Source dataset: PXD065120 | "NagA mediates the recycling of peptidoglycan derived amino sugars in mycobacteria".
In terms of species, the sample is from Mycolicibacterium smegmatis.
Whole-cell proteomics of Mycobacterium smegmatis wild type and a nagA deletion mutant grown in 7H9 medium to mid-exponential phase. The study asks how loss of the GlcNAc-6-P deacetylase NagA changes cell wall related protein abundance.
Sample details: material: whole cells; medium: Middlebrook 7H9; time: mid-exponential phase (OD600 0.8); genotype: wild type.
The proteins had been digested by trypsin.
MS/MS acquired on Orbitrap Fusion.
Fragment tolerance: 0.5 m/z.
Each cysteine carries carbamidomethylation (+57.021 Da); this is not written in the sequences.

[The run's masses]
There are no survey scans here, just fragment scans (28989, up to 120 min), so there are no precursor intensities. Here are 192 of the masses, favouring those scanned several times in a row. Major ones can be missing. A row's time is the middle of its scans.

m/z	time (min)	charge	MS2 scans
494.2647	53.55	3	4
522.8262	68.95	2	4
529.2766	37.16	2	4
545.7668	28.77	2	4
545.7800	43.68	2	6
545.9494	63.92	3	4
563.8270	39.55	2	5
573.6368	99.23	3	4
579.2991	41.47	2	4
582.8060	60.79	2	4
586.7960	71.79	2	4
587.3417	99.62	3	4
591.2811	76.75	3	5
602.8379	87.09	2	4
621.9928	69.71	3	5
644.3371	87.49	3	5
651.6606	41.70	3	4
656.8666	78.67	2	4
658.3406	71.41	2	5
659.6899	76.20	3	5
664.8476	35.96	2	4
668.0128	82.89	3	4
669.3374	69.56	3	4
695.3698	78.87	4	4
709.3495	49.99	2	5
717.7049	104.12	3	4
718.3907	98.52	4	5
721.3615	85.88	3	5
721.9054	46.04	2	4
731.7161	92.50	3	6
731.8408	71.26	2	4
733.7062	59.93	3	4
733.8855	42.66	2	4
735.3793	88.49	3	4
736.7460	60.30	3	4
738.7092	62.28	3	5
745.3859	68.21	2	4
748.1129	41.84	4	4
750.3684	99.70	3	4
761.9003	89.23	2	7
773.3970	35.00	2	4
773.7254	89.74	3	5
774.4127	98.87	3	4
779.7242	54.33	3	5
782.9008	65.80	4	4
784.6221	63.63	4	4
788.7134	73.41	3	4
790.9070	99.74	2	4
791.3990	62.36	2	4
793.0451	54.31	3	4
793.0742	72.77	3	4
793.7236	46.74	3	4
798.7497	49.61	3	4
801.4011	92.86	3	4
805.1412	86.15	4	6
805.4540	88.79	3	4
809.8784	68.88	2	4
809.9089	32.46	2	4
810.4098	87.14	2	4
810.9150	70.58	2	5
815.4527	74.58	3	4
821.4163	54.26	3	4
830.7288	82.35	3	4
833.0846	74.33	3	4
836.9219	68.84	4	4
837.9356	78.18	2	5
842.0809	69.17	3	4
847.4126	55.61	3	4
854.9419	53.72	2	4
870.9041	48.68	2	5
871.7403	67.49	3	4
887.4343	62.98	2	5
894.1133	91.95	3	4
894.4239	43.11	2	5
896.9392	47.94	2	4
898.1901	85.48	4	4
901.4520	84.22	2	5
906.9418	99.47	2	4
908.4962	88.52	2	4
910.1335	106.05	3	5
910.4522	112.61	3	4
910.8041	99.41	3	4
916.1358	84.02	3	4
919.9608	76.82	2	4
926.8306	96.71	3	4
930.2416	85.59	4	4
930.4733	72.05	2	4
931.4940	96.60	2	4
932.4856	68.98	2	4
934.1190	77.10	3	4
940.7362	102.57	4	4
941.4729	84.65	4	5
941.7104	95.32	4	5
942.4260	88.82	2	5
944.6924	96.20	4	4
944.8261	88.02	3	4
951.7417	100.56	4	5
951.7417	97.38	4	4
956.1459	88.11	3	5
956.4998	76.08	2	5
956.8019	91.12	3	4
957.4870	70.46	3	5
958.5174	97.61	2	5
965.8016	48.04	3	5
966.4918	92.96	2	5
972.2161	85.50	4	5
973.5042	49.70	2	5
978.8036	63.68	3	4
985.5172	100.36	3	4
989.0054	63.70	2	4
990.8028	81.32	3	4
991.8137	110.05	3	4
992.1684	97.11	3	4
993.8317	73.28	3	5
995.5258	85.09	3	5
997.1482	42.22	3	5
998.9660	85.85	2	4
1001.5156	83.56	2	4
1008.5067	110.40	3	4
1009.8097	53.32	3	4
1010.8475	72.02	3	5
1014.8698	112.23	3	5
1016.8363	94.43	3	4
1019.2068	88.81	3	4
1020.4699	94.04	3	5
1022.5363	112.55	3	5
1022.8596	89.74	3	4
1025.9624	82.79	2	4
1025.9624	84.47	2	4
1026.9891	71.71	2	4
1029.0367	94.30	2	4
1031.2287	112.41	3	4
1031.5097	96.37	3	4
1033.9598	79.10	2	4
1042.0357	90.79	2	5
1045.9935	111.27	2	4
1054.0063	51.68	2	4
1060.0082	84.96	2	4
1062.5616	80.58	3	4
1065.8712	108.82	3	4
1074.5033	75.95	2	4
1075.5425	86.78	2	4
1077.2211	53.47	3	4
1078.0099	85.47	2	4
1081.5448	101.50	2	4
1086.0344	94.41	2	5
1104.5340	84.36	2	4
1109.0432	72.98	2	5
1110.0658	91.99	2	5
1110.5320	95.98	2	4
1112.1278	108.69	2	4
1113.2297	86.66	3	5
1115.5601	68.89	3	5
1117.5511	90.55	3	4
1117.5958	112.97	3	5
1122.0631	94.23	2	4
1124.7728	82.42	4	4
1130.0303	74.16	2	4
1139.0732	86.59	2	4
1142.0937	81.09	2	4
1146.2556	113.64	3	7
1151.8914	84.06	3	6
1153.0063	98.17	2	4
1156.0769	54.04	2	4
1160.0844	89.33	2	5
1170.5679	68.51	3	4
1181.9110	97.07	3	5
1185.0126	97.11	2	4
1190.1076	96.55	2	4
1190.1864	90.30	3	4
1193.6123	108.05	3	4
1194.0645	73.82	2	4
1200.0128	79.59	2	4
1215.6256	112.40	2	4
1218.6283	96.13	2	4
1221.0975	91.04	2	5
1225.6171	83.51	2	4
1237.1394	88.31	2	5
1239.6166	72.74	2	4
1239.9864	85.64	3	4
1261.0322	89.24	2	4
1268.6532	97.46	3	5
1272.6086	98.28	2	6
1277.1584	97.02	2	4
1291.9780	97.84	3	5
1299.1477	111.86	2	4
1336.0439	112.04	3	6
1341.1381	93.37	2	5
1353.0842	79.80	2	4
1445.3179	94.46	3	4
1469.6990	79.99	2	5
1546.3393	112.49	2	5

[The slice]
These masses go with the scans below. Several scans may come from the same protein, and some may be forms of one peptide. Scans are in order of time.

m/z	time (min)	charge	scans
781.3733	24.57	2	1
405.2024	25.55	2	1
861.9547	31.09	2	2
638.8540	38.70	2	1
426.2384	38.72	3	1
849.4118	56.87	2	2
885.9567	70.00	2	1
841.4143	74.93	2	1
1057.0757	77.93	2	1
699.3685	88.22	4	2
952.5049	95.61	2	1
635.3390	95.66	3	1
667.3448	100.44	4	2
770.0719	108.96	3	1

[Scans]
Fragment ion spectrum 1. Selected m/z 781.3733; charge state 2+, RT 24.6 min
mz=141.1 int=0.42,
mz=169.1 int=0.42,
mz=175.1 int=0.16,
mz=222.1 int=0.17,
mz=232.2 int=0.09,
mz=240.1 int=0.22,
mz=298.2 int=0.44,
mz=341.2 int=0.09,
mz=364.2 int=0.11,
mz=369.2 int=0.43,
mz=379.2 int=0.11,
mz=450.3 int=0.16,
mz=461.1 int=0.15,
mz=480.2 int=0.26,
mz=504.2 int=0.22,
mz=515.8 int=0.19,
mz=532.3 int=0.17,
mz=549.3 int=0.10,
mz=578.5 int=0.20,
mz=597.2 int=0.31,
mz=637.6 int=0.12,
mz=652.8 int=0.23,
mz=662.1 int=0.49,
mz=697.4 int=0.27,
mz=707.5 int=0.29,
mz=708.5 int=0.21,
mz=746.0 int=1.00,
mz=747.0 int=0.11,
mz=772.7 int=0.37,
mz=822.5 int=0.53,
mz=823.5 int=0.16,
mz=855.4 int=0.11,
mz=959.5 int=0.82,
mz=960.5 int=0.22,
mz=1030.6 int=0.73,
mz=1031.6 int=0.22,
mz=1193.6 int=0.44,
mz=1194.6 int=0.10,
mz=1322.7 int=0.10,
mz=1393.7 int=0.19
Top candidate: APAEYAHDEKAFGR
Certainty: 99%
Runners-up: none found
Fragment annotation: 175.1 = y1 | 232.2 = y2 | 379.2 = y3 | 450.3 = y4 | 578.5 = y5 | 707.5 = y6 | 822.5 = y7 | 959.5 = y8 | 480.2 = y8²⁺ | 1030.6 = y9 | 515.8 = y9²⁺ | 1193.6 = y10 | 597.2 = y10²⁺ | 1322.7 = y11 | 662.1 = y11²⁺ | 1393.7 = y12 | 697.4 = y12²⁺ | 746.0 = y13²⁺ | 169.1 = b2 | 240.1 = b3 | 369.2 = b4 | 532.3 = b5 | 855.4 = b8 | 222.1 = b3-H2O | 141.1 = a2 | 341.2 = a4 | 504.2 = a5 | 772.7 = precursor-H2O²⁺ | 823.5 = y7 M+1 | 960.5 = y8 M+1 | 1031.6 = y9 M+1 | 1194.6 = y10 M+1

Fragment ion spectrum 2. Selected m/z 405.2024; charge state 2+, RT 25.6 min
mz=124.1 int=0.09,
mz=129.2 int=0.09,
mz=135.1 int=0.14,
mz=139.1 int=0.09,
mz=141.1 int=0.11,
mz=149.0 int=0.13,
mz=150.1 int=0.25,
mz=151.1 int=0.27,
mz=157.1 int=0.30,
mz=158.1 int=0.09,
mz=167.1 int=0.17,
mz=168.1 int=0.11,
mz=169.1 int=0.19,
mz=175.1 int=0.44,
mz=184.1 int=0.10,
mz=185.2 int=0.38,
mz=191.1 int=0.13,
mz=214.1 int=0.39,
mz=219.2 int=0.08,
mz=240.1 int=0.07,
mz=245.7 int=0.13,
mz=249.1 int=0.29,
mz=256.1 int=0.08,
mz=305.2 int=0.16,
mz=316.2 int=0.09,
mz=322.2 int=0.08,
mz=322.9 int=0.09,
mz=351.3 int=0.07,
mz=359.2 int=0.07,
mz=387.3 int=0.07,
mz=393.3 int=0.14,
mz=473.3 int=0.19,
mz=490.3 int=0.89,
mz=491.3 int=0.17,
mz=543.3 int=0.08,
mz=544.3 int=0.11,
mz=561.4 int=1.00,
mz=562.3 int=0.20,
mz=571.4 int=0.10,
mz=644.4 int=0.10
Top candidate: TM[Oxidation]APAFR
Certainty: 99%
Runners-up: none found
Fragment annotation: 175.1 = y1 | 322.2 = y2 | 393.3 = y3 | 490.3 = y4 | 245.7 = y4²⁺ | 561.4 = y5 | 249.1 = b2 | 157.1 = y1-H2O | 305.2 = y2-NH3 | 473.3 = y4-NH3 | 543.3 = y5-H2O | 544.3 = y5-NH3 | 491.3 = y4 M+1 | 562.3 = y5 M+1

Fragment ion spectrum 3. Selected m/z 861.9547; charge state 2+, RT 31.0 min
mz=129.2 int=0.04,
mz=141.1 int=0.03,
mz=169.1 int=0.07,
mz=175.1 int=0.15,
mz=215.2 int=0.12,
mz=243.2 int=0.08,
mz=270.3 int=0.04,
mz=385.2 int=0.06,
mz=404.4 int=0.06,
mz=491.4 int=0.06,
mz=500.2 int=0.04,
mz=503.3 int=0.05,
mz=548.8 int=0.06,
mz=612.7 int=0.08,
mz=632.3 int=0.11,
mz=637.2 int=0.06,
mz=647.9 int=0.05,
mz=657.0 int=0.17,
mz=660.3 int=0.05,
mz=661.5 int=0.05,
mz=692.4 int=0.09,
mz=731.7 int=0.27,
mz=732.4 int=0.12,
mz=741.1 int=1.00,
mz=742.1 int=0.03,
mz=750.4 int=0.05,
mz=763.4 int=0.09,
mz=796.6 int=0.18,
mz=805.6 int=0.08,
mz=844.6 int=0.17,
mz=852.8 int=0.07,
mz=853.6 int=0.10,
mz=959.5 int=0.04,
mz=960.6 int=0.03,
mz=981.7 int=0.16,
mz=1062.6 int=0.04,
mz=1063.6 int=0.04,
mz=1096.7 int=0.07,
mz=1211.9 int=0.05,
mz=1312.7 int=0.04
Top candidate: IEPATDDHLVEVTKR
Certainty: 99%
Runners-up: none found
Fragment annotation: 175.1 = y1 | 404.4 = y3 | 503.3 = y4 | 632.3 = y5 | 731.7 = y6 | 844.6 = y7 | 981.7 = y8 | 491.4 = y8²⁺ | 1096.7 = y9 | 548.8 = y9²⁺ | 1211.9 = y10 | 1312.7 = y11 | 657.0 = y11²⁺ | 692.4 = y12²⁺ | 741.1 = y13²⁺ | 805.6 = y14²⁺ | 243.2 = b2 | 647.9 = y11-H2O²⁺ | 796.6 = y14-H2O²⁺ | 215.2 = a2 | 1063.6 = a10

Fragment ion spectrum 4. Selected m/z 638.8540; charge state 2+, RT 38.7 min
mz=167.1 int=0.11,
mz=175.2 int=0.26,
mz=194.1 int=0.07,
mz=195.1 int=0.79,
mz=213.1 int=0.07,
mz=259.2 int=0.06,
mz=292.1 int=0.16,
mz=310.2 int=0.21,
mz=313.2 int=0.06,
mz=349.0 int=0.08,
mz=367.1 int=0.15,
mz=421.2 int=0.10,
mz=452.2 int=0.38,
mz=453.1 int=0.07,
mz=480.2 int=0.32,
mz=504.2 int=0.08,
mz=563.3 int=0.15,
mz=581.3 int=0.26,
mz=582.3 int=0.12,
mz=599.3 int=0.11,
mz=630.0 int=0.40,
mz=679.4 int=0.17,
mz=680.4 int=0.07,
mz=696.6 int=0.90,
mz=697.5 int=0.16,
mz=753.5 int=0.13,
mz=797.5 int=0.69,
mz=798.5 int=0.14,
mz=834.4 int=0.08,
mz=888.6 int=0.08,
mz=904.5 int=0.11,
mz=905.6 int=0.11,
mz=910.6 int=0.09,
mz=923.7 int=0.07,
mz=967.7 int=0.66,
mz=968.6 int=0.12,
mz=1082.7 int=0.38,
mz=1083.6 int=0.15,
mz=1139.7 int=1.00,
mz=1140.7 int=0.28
Top candidate: HGDGITPPIITR
Certainty: 99%
Runners-up: none found
Fragment annotation: 175.2 = y1 | 599.3 = y5 | 696.6 = y6 | 797.5 = y7 | 910.6 = y8 | 967.7 = y9 | 1082.7 = y10 | 1139.7 = y11 | 195.1 = b2 | 310.2 = b3 | 367.1 = b4 | 480.2 = b5 | 581.3 = b6 | 888.6 = b9 | 259.2 = y2-NH3 | 679.4 = y6-NH3 | 292.1 = b3-H2O | 563.3 = b6-H2O | 167.1 = a2 | 452.2 = a5 | 630.0 = precursor-H2O²⁺ | 582.3 = b6 M+1 | 680.4 = y6-NH3 M+1 | 697.5 = y6 M+1 | 798.5 = y7 M+1 | 968.6 = y9 M+1 | 1083.6 = y10 M+1 | 1140.7 = y11 M+1

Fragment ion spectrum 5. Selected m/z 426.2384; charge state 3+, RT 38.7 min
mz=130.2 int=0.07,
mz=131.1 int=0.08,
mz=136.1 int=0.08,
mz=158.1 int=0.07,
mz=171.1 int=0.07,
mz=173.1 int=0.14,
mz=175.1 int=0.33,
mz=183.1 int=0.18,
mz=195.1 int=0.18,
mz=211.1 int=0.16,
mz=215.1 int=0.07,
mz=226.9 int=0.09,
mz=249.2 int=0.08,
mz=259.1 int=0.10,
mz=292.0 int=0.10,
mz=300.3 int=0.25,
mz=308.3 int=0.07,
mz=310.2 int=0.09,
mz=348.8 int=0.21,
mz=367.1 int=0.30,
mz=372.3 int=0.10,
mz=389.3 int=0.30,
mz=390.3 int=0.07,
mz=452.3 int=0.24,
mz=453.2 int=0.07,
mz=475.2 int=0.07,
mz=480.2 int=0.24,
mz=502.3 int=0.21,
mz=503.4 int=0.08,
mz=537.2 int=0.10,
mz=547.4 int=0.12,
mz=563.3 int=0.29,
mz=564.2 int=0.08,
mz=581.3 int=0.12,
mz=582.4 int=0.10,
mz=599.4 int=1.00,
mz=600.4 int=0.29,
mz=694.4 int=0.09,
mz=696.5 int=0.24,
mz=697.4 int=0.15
Same neutral mass as scan 4, at another charge and at about the same time. Recurring here: that scan's b2, b3, b4, b5, b6, y1, y5 and y6.
Top candidate: HGDGITPPIITR
Certainty: 99%
Runners-up: none found
Fragment annotation: 175.1 = y1 | 389.3 = y3 | 502.3 = y4 | 599.4 = y5 | 300.3 = y5²⁺ | 696.5 = y6 | 348.8 = y6²⁺ | 195.1 = b2 | 310.2 = b3 | 367.1 = b4 | 480.2 = b5 | 581.3 = b6 | 158.1 = y1-NH3 | 259.1 = y2-NH3 | 372.3 = y3-NH3 | 475.2 = y9-H2O²⁺ | 563.3 = b6-H2O | 452.3 = a5 | 503.4 = y4 M+1 | 564.2 = b6-H2O M+1 | 600.4 = y5 M+1

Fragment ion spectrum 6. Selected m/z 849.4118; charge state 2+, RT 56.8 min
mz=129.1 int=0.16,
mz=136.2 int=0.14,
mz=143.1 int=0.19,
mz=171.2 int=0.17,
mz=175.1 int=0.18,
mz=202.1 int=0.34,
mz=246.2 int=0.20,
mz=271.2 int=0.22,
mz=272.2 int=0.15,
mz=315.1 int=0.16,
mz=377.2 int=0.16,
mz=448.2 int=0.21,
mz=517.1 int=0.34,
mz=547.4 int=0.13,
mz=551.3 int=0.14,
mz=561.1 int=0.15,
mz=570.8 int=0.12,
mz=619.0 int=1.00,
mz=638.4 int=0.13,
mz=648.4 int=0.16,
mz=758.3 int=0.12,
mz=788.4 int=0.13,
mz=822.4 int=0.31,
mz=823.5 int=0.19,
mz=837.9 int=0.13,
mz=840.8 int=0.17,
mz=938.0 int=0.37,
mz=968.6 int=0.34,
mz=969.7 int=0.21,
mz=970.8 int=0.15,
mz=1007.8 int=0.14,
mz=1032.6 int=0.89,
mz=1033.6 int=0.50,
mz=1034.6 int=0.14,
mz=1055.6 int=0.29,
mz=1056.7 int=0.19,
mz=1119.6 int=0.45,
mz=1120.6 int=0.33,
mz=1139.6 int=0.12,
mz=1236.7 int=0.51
Top candidate: GLTSGYSPLGAM[Oxidation]VASDR
Certainty: 99%
Runners-up: none found
Fragment annotation: 175.1 = y1 | 377.2 = y3 | 448.2 = y4 | 547.4 = y5 | 822.4 = y8 | 1032.6 = y10 | 517.1 = y10²⁺ | 1119.6 = y11 | 171.2 = b2 | 648.4 = b7-H2O | 143.1 = a2 | 551.3 = a6 | 638.4 = a7 | 136.2 = imm(Y) | 823.5 = y8 M+1 | 1033.6 = y10 M+1 | 1120.6 = y11 M+1

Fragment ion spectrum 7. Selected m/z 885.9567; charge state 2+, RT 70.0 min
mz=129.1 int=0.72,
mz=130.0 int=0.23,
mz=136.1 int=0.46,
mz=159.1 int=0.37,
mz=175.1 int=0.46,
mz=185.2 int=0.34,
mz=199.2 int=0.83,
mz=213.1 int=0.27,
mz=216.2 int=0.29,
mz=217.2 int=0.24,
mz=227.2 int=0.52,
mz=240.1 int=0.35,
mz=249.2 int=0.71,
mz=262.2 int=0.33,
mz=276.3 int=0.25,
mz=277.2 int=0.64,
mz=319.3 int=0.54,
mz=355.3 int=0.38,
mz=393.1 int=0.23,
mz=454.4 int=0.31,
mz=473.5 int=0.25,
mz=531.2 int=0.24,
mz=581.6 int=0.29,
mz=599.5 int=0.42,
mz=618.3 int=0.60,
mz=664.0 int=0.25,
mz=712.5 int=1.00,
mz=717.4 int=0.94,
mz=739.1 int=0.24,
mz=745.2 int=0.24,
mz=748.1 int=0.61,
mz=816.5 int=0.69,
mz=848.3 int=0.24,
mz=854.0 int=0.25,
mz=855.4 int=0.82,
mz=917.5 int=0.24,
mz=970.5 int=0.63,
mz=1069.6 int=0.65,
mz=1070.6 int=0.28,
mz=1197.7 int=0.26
Top candidate: YLAPEKVDGYLEFAR
Certainty: 99%
Runners-up: none found
Fragment annotation: 175.1 = y1 | 393.1 = y3 | 855.4 = y7 | 970.5 = y8 | 1069.6 = y9 | 1197.7 = y10 | 599.5 = y10²⁺ | 664.0 = y11²⁺ | 712.5 = y12²⁺ | 748.1 = y13²⁺ | 277.2 = b2 | 618.3 = y5-NH3 | 739.1 = y13-H2O²⁺ | 249.2 = a2 | 1070.6 = y9 M+1

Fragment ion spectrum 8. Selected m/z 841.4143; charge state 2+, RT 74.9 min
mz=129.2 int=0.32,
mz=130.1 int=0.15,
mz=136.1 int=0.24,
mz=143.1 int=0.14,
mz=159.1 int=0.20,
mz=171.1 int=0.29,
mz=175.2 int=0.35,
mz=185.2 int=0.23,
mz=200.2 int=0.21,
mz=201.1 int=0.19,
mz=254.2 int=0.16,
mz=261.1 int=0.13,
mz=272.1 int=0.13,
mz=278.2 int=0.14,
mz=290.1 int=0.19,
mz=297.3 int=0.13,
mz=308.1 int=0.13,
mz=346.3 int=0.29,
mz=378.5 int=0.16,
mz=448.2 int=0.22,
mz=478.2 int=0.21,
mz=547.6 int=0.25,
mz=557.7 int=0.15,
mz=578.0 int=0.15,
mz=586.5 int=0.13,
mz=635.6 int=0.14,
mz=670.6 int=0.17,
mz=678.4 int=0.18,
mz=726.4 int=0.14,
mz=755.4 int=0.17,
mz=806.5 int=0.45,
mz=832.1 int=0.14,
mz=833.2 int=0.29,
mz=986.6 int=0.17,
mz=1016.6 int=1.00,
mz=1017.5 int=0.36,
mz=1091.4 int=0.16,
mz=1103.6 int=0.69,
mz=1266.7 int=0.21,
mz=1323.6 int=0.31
Relative to scan 6, the neutral mass is about 15.99 Da lighter. Recurring here: that scan's b2, y1, y4 and y5. Moved by the same mass: scan 6's y8 to 806.5, y10 to 1016.6, y11 to 1103.6.
Top candidate: GLTSGYSPLGAMVASDR
Certainty: 99%
Runners-up: none found
Fragment annotation: 175.2 = y1 | 290.1 = y2 | 448.2 = y4 | 547.6 = y5 | 678.4 = y6 | 806.5 = y8 | 1016.6 = y10 | 1103.6 = y11 | 1266.7 = y12 | 1323.6 = y13 | 171.1 = b2 | 272.1 = b3 | 254.2 = b3-H2O | 986.6 = b11-H2O | 143.1 = a2 | 136.1 = imm(Y) | 1017.5 = y10 M+1

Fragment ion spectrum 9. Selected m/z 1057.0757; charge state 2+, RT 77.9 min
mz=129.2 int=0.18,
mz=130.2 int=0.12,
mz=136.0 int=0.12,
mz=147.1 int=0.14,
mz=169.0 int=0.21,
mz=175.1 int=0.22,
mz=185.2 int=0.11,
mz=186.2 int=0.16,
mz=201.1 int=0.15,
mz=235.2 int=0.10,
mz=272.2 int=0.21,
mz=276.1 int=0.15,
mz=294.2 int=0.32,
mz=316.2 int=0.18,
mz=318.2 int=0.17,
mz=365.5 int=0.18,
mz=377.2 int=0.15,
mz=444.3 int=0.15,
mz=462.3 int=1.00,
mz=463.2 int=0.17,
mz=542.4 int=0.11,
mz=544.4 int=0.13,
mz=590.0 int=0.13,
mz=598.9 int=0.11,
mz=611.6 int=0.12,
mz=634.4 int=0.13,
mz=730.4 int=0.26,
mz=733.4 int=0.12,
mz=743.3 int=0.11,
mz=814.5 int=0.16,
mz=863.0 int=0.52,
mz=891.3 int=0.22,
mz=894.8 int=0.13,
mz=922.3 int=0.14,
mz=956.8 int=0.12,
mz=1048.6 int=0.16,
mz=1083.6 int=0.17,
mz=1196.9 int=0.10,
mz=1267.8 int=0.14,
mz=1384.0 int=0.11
Top candidate: SIAYHGTPQGALAITGIPAFK
Certainty: 99%
Runners-up: none found
Fragment annotation: 147.1 = y1 | 294.2 = y2 | 365.5 = y3 | 462.3 = y4 | 733.4 = y7 | 201.1 = b2 | 272.2 = b3 | 730.4 = b7 | 1083.6 = b11 | 598.9 = b12²⁺ | 1267.8 = b13 | 634.4 = b13²⁺ | 129.2 = y1-H2O | 276.1 = y2-H2O | 444.3 = y4-H2O | 544.4 = a5 | 542.4 = b11²⁺ or y11-H2O²⁺ | 136.0 = imm(Y) | 463.2 = y4 M+1

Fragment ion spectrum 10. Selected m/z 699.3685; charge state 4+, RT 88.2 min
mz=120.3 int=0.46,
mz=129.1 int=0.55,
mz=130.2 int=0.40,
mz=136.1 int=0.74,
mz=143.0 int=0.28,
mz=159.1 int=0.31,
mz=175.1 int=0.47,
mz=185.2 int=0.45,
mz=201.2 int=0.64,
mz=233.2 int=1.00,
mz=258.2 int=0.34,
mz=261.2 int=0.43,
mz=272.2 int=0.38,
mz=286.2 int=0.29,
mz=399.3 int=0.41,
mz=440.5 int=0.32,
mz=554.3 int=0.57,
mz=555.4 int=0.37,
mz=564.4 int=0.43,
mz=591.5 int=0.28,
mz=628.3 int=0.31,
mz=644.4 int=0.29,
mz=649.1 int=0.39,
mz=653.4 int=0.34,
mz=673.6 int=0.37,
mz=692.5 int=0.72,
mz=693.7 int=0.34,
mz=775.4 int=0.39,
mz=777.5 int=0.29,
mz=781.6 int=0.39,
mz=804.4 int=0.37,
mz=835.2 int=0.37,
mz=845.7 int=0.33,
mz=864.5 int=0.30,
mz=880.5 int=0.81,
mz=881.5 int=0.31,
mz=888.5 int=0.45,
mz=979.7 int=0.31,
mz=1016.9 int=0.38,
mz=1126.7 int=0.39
Top candidate: IFDDSGKSYIDGLSGLFVVQVGHGRK
Certainty: 99%
Runners-up: none found
Fragment annotation: 554.3 = y5 | 653.4 = y6 | 781.6 = y7 | 880.5 = y8 | 979.7 = y9 | 1126.7 = y10 | 692.5 = y13²⁺ | 777.5 = y15²⁺ | 1016.9 = y19²⁺ | 845.7 = y24³⁺ | 261.2 = b2 | 129.1 = y1-H2O | 286.2 = y2-NH3 | 233.2 = a2 | 649.1 = y12²⁺ or y18³⁺ | 835.2 = y16²⁺ or b16²⁺ | 120.3 = imm(F) | 136.1 = imm(Y) | 881.5 = y8 M+1

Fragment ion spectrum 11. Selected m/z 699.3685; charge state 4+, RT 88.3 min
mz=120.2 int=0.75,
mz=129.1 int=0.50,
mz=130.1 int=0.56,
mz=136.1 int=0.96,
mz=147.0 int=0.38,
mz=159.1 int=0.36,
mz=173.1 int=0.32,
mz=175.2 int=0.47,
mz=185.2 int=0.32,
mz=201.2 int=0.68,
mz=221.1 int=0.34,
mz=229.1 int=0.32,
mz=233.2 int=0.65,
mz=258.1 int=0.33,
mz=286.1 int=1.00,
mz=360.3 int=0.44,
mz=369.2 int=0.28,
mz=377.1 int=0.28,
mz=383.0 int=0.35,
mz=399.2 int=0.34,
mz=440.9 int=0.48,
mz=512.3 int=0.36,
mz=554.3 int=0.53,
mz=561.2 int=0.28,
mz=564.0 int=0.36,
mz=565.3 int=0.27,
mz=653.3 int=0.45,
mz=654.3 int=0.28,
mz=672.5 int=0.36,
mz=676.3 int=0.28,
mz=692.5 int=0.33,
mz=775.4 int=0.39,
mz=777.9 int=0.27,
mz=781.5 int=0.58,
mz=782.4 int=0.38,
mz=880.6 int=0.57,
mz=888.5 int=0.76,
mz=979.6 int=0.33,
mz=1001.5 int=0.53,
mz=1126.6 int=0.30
Same precursor as scan 10 and at about the same time. Shared peaks include scan 10's y5, y6, y7, y8, y9, y13²⁺ and y15²⁺.
Top candidate: IFDDSGKSYIDGLSGLFVVQVGHGRK
Certainty: 90%
Runners-up: none found
Fragment annotation: 147.0 = y1 | 360.3 = y3 | 554.3 = y5 | 653.3 = y6 | 781.5 = y7 | 880.6 = y8 | 440.9 = y8²⁺ | 979.6 = y9 | 692.5 = y13²⁺ | 777.9 = y15²⁺ | 129.1 = y1-H2O | 561.2 = b5-NH3 | 233.2 = a2 | 564.0 = b10²⁺ or y10²⁺ | 1126.6 = y10 or b10 | 120.2 = imm(F) | 136.1 = imm(Y) | 782.4 = y7 M+1

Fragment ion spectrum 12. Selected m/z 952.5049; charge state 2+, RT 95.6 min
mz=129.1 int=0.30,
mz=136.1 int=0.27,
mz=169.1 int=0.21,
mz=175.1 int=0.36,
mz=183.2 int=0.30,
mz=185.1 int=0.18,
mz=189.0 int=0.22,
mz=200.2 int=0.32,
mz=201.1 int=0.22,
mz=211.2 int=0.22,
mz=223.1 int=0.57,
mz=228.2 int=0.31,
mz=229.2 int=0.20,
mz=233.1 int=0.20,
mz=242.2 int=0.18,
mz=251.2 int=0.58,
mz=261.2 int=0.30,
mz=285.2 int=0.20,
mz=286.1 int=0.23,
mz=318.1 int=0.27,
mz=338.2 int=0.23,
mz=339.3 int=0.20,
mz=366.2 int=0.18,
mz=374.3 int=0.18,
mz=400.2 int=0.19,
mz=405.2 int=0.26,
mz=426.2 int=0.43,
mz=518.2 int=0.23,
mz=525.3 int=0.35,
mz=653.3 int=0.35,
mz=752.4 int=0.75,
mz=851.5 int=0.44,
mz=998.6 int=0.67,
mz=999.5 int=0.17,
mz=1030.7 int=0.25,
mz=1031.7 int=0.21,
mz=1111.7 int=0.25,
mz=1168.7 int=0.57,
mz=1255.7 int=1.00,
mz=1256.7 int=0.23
Top candidate: SYIDGLSGLFVVQVGHGR
Certainty: 99%
Runners-up: none found
Fragment annotation: 175.1 = y1 | 426.2 = y4 | 525.3 = y5 | 653.3 = y6 | 752.4 = y7 | 851.5 = y8 | 998.6 = y9 | 1111.7 = y10 | 1168.7 = y11 | 1255.7 = y12 | 251.2 = b2 | 233.1 = b2-H2O | 518.2 = b5-H2O | 223.1 = a2 | 136.1 = imm(Y) | 999.5 = y9 M+1 | 1256.7 = y12 M+1

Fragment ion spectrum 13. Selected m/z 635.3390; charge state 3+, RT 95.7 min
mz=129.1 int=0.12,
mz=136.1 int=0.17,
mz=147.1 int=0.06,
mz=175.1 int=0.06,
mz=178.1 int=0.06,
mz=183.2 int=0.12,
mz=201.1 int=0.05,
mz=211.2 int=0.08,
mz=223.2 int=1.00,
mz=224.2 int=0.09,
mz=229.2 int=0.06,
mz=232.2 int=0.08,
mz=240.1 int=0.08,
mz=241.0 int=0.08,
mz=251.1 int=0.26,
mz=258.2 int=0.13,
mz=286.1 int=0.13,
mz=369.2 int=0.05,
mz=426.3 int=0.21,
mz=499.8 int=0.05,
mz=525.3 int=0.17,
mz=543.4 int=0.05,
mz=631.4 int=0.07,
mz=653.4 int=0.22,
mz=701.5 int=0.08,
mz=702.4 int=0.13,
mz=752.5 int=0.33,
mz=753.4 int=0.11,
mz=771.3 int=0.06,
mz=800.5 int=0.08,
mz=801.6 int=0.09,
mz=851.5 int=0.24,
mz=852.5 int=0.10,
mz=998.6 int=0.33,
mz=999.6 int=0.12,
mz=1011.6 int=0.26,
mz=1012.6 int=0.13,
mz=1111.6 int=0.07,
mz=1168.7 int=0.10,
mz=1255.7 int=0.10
Same neutral mass as scan 12, at another charge and at about the same time. Recurring here: scan 12's y5, y6, y7, y8, y9, y10, y11 and y12.
Top candidate: SYIDGLSGLFVVQVGHGR
Certainty: 99%
Runners-up: none found
Fragment annotation: 175.1 = y1 | 232.2 = y2 | 369.2 = y3 | 426.3 = y4 | 525.3 = y5 | 653.4 = y6 | 752.5 = y7 | 851.5 = y8 | 998.6 = y9 | 499.8 = y9²⁺ | 1111.6 = y10 | 1168.7 = y11 | 1255.7 = y12 | 771.3 = y15²⁺ | 251.1 = b2 | 240.1 = b4²⁺ | 631.4 = b6-H2O | 223.2 = a2 | 136.1 = imm(Y) | 753.4 = y7 M+1 | 852.5 = y8 M+1 | 999.6 = y9 M+1

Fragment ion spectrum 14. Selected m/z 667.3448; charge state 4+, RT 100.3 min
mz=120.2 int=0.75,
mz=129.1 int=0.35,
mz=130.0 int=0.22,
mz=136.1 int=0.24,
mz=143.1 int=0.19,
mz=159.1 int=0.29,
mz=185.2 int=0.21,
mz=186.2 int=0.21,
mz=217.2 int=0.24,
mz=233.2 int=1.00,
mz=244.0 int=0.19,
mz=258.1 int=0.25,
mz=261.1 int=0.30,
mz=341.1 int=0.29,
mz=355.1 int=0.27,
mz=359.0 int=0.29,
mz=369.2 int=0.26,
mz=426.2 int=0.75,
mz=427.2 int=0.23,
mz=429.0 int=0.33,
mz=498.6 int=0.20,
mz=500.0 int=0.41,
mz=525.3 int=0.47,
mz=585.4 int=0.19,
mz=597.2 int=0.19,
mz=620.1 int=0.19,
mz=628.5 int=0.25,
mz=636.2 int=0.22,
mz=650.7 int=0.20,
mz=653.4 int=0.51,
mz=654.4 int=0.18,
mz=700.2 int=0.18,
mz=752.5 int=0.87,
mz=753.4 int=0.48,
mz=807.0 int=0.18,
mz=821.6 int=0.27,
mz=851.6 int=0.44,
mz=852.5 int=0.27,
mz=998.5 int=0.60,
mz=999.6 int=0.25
Against scan 10, this peptide measures about 128.09 Da lighter. Recurring here: scan 10's b2. Shifted by that mass: that scan's y5 to 426.2 (y4 here), y6 to 525.3 (y5 here), y7 to 653.4 (y6 here), y8 to 752.5 (y7 here), y9 to 851.6 (y8 here).
Top candidate: IFDDSGKSYIDGLSGLFVVQVGHGR
Certainty: 90%
Runners-up: none found
Fragment annotation: 369.2 = y3 | 185.2 = y3²⁺ | 426.2 = y4 | 525.3 = y5 | 653.4 = y6 | 752.5 = y7 | 851.6 = y8 | 998.5 = y9 | 500.0 = y9²⁺ | 628.5 = y12²⁺ | 261.1 = b2 | 233.2 = a2 | 120.2 = imm(F) | 136.1 = imm(Y) | 427.2 = y4 M+1 | 654.4 = y6 M+1 | 753.4 = y7 M+1 | 852.5 = y8 M+1 | 999.6 = y9 M+1

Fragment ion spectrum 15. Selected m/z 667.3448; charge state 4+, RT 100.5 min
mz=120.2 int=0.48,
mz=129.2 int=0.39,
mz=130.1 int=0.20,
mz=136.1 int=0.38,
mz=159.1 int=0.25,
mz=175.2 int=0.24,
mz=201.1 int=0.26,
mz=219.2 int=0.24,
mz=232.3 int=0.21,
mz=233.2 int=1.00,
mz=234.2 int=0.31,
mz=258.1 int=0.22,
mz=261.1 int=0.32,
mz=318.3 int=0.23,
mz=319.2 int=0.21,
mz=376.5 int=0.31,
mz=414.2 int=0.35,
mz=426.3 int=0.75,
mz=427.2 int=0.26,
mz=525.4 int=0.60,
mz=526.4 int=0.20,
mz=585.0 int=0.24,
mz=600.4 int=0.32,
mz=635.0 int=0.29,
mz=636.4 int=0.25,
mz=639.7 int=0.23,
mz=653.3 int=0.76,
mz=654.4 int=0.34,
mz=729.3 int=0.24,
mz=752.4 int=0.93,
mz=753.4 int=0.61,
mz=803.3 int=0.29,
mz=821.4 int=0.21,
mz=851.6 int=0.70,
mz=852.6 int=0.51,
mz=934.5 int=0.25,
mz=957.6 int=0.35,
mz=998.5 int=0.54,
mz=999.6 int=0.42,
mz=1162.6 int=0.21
The same precursor as scan 14 and at about the same time. Recurring here: scan 14's b2, y4, y5, y6, y7, y8 and y9.
Top candidate: IFDDSGKSYIDGLSGLFVVQVGHGR
Certainty: 99%
Runners-up: none found
Fragment annotation: 175.2 = y1 | 232.3 = y2 | 426.3 = y4 | 525.4 = y5 | 653.3 = y6 | 752.4 = y7 | 851.6 = y8 | 998.5 = y9 | 585.0 = y11²⁺ | 261.1 = b2 | 636.4 = y6-NH3 | 233.2 = a2 | 318.3 = b6²⁺ or y6-H2O²⁺ | 120.2 = imm(F) | 136.1 = imm(Y) | 427.2 = y4 M+1 | 526.4 = y5 M+1 | 654.4 = y6 M+1 | 999.6 = y9 M+1

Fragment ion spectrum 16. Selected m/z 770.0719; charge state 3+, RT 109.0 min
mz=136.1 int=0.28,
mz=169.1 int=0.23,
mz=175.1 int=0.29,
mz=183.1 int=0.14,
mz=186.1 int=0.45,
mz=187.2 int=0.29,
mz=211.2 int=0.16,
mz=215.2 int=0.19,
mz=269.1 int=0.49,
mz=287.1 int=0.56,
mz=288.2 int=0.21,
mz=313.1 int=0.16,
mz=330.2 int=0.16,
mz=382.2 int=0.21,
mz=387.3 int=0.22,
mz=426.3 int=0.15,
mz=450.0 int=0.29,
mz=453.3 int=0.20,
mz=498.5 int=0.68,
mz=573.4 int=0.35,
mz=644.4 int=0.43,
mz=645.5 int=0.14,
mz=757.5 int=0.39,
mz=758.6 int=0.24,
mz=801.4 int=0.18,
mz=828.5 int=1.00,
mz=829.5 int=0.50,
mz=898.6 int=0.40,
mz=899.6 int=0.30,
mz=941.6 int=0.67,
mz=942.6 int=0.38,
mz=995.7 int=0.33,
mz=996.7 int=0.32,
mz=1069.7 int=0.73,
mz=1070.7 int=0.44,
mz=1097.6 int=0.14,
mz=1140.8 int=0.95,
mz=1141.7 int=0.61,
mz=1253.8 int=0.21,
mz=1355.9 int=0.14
Top candidate: LSFFPLWSYATPPAIELAER
Certainty: 90%
Runners-up: none found
Fragment annotation: 175.1 = y1 | 801.4 = y7 | 898.6 = y8 | 450.0 = y8²⁺ | 995.7 = y9 | 498.5 = y9²⁺ | 183.1 = b2-H2O | 330.2 = b3-H2O | 136.1 = imm(Y)

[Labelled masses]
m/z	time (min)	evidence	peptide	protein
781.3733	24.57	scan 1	APAEYAHDEKAFGR	Aminotransferase class III (I7F950)
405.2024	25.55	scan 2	TM[Oxidation]APAFR	Aminotransferase class III (I7F950)
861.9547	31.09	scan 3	IEPATDDHLVEVTKR	Pyridoxamine 5'-phosphate oxidase-related, FMN-binding protein (I7FL29)
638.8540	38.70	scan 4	HGDGITPPIITR	Aminotransferase class III (I7F950)
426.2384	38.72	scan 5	HGDGITPPIITR	Aminotransferase class III (I7F950)
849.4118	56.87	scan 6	GLTSGYSPLGAM[Oxidation]VASDR	Aminotransferase class III (I7F950)
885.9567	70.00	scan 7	YLAPEKVDGYLEFAR	Pyridoxamine 5'-phosphate oxidase-related, FMN-binding protein (I7FL29)
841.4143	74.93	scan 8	GLTSGYSPLGAMVASDR	Aminotransferase class III (I7F950)
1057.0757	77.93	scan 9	SIAYHGTPQGALAITGIPAFK	Aminotransferase class III (I7F950)
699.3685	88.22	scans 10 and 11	IFDDSGKSYIDGLSGLFVVQVGHGRK	Aminotransferase class III (I7F950)
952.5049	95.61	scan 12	SYIDGLSGLFVVQVGHGR	Aminotransferase class III (I7F950)
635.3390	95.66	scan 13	SYIDGLSGLFVVQVGHGR	Aminotransferase class III (I7F950)
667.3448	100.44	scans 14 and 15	IFDDSGKSYIDGLSGLFVVQVGHGR	Aminotransferase class III (I7F950)
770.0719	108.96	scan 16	LSFFPLWSYATPPAIELAER	Aminotransferase class III (I7F950)

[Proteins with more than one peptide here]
- Scans 1, 2, 4, 5, 6, 8, 9, 10, 11, 12, 13, 14, 15 and 16: 9 peptides of Aminotransferase class III (MSMEI_1623, I7F950). These scans cover residues 33-44, 50-75, 88-107, 155-175, 196-209, 296-312 and 358-364 of its 465 residues.
- Scans 3 and 7: 2 peptides of Pyridoxamine 5'-phosphate oxidase-related, FMN-binding protein (MSMEI_5565, I7FL29). These scans cover residues 88-117 of its 141 residues.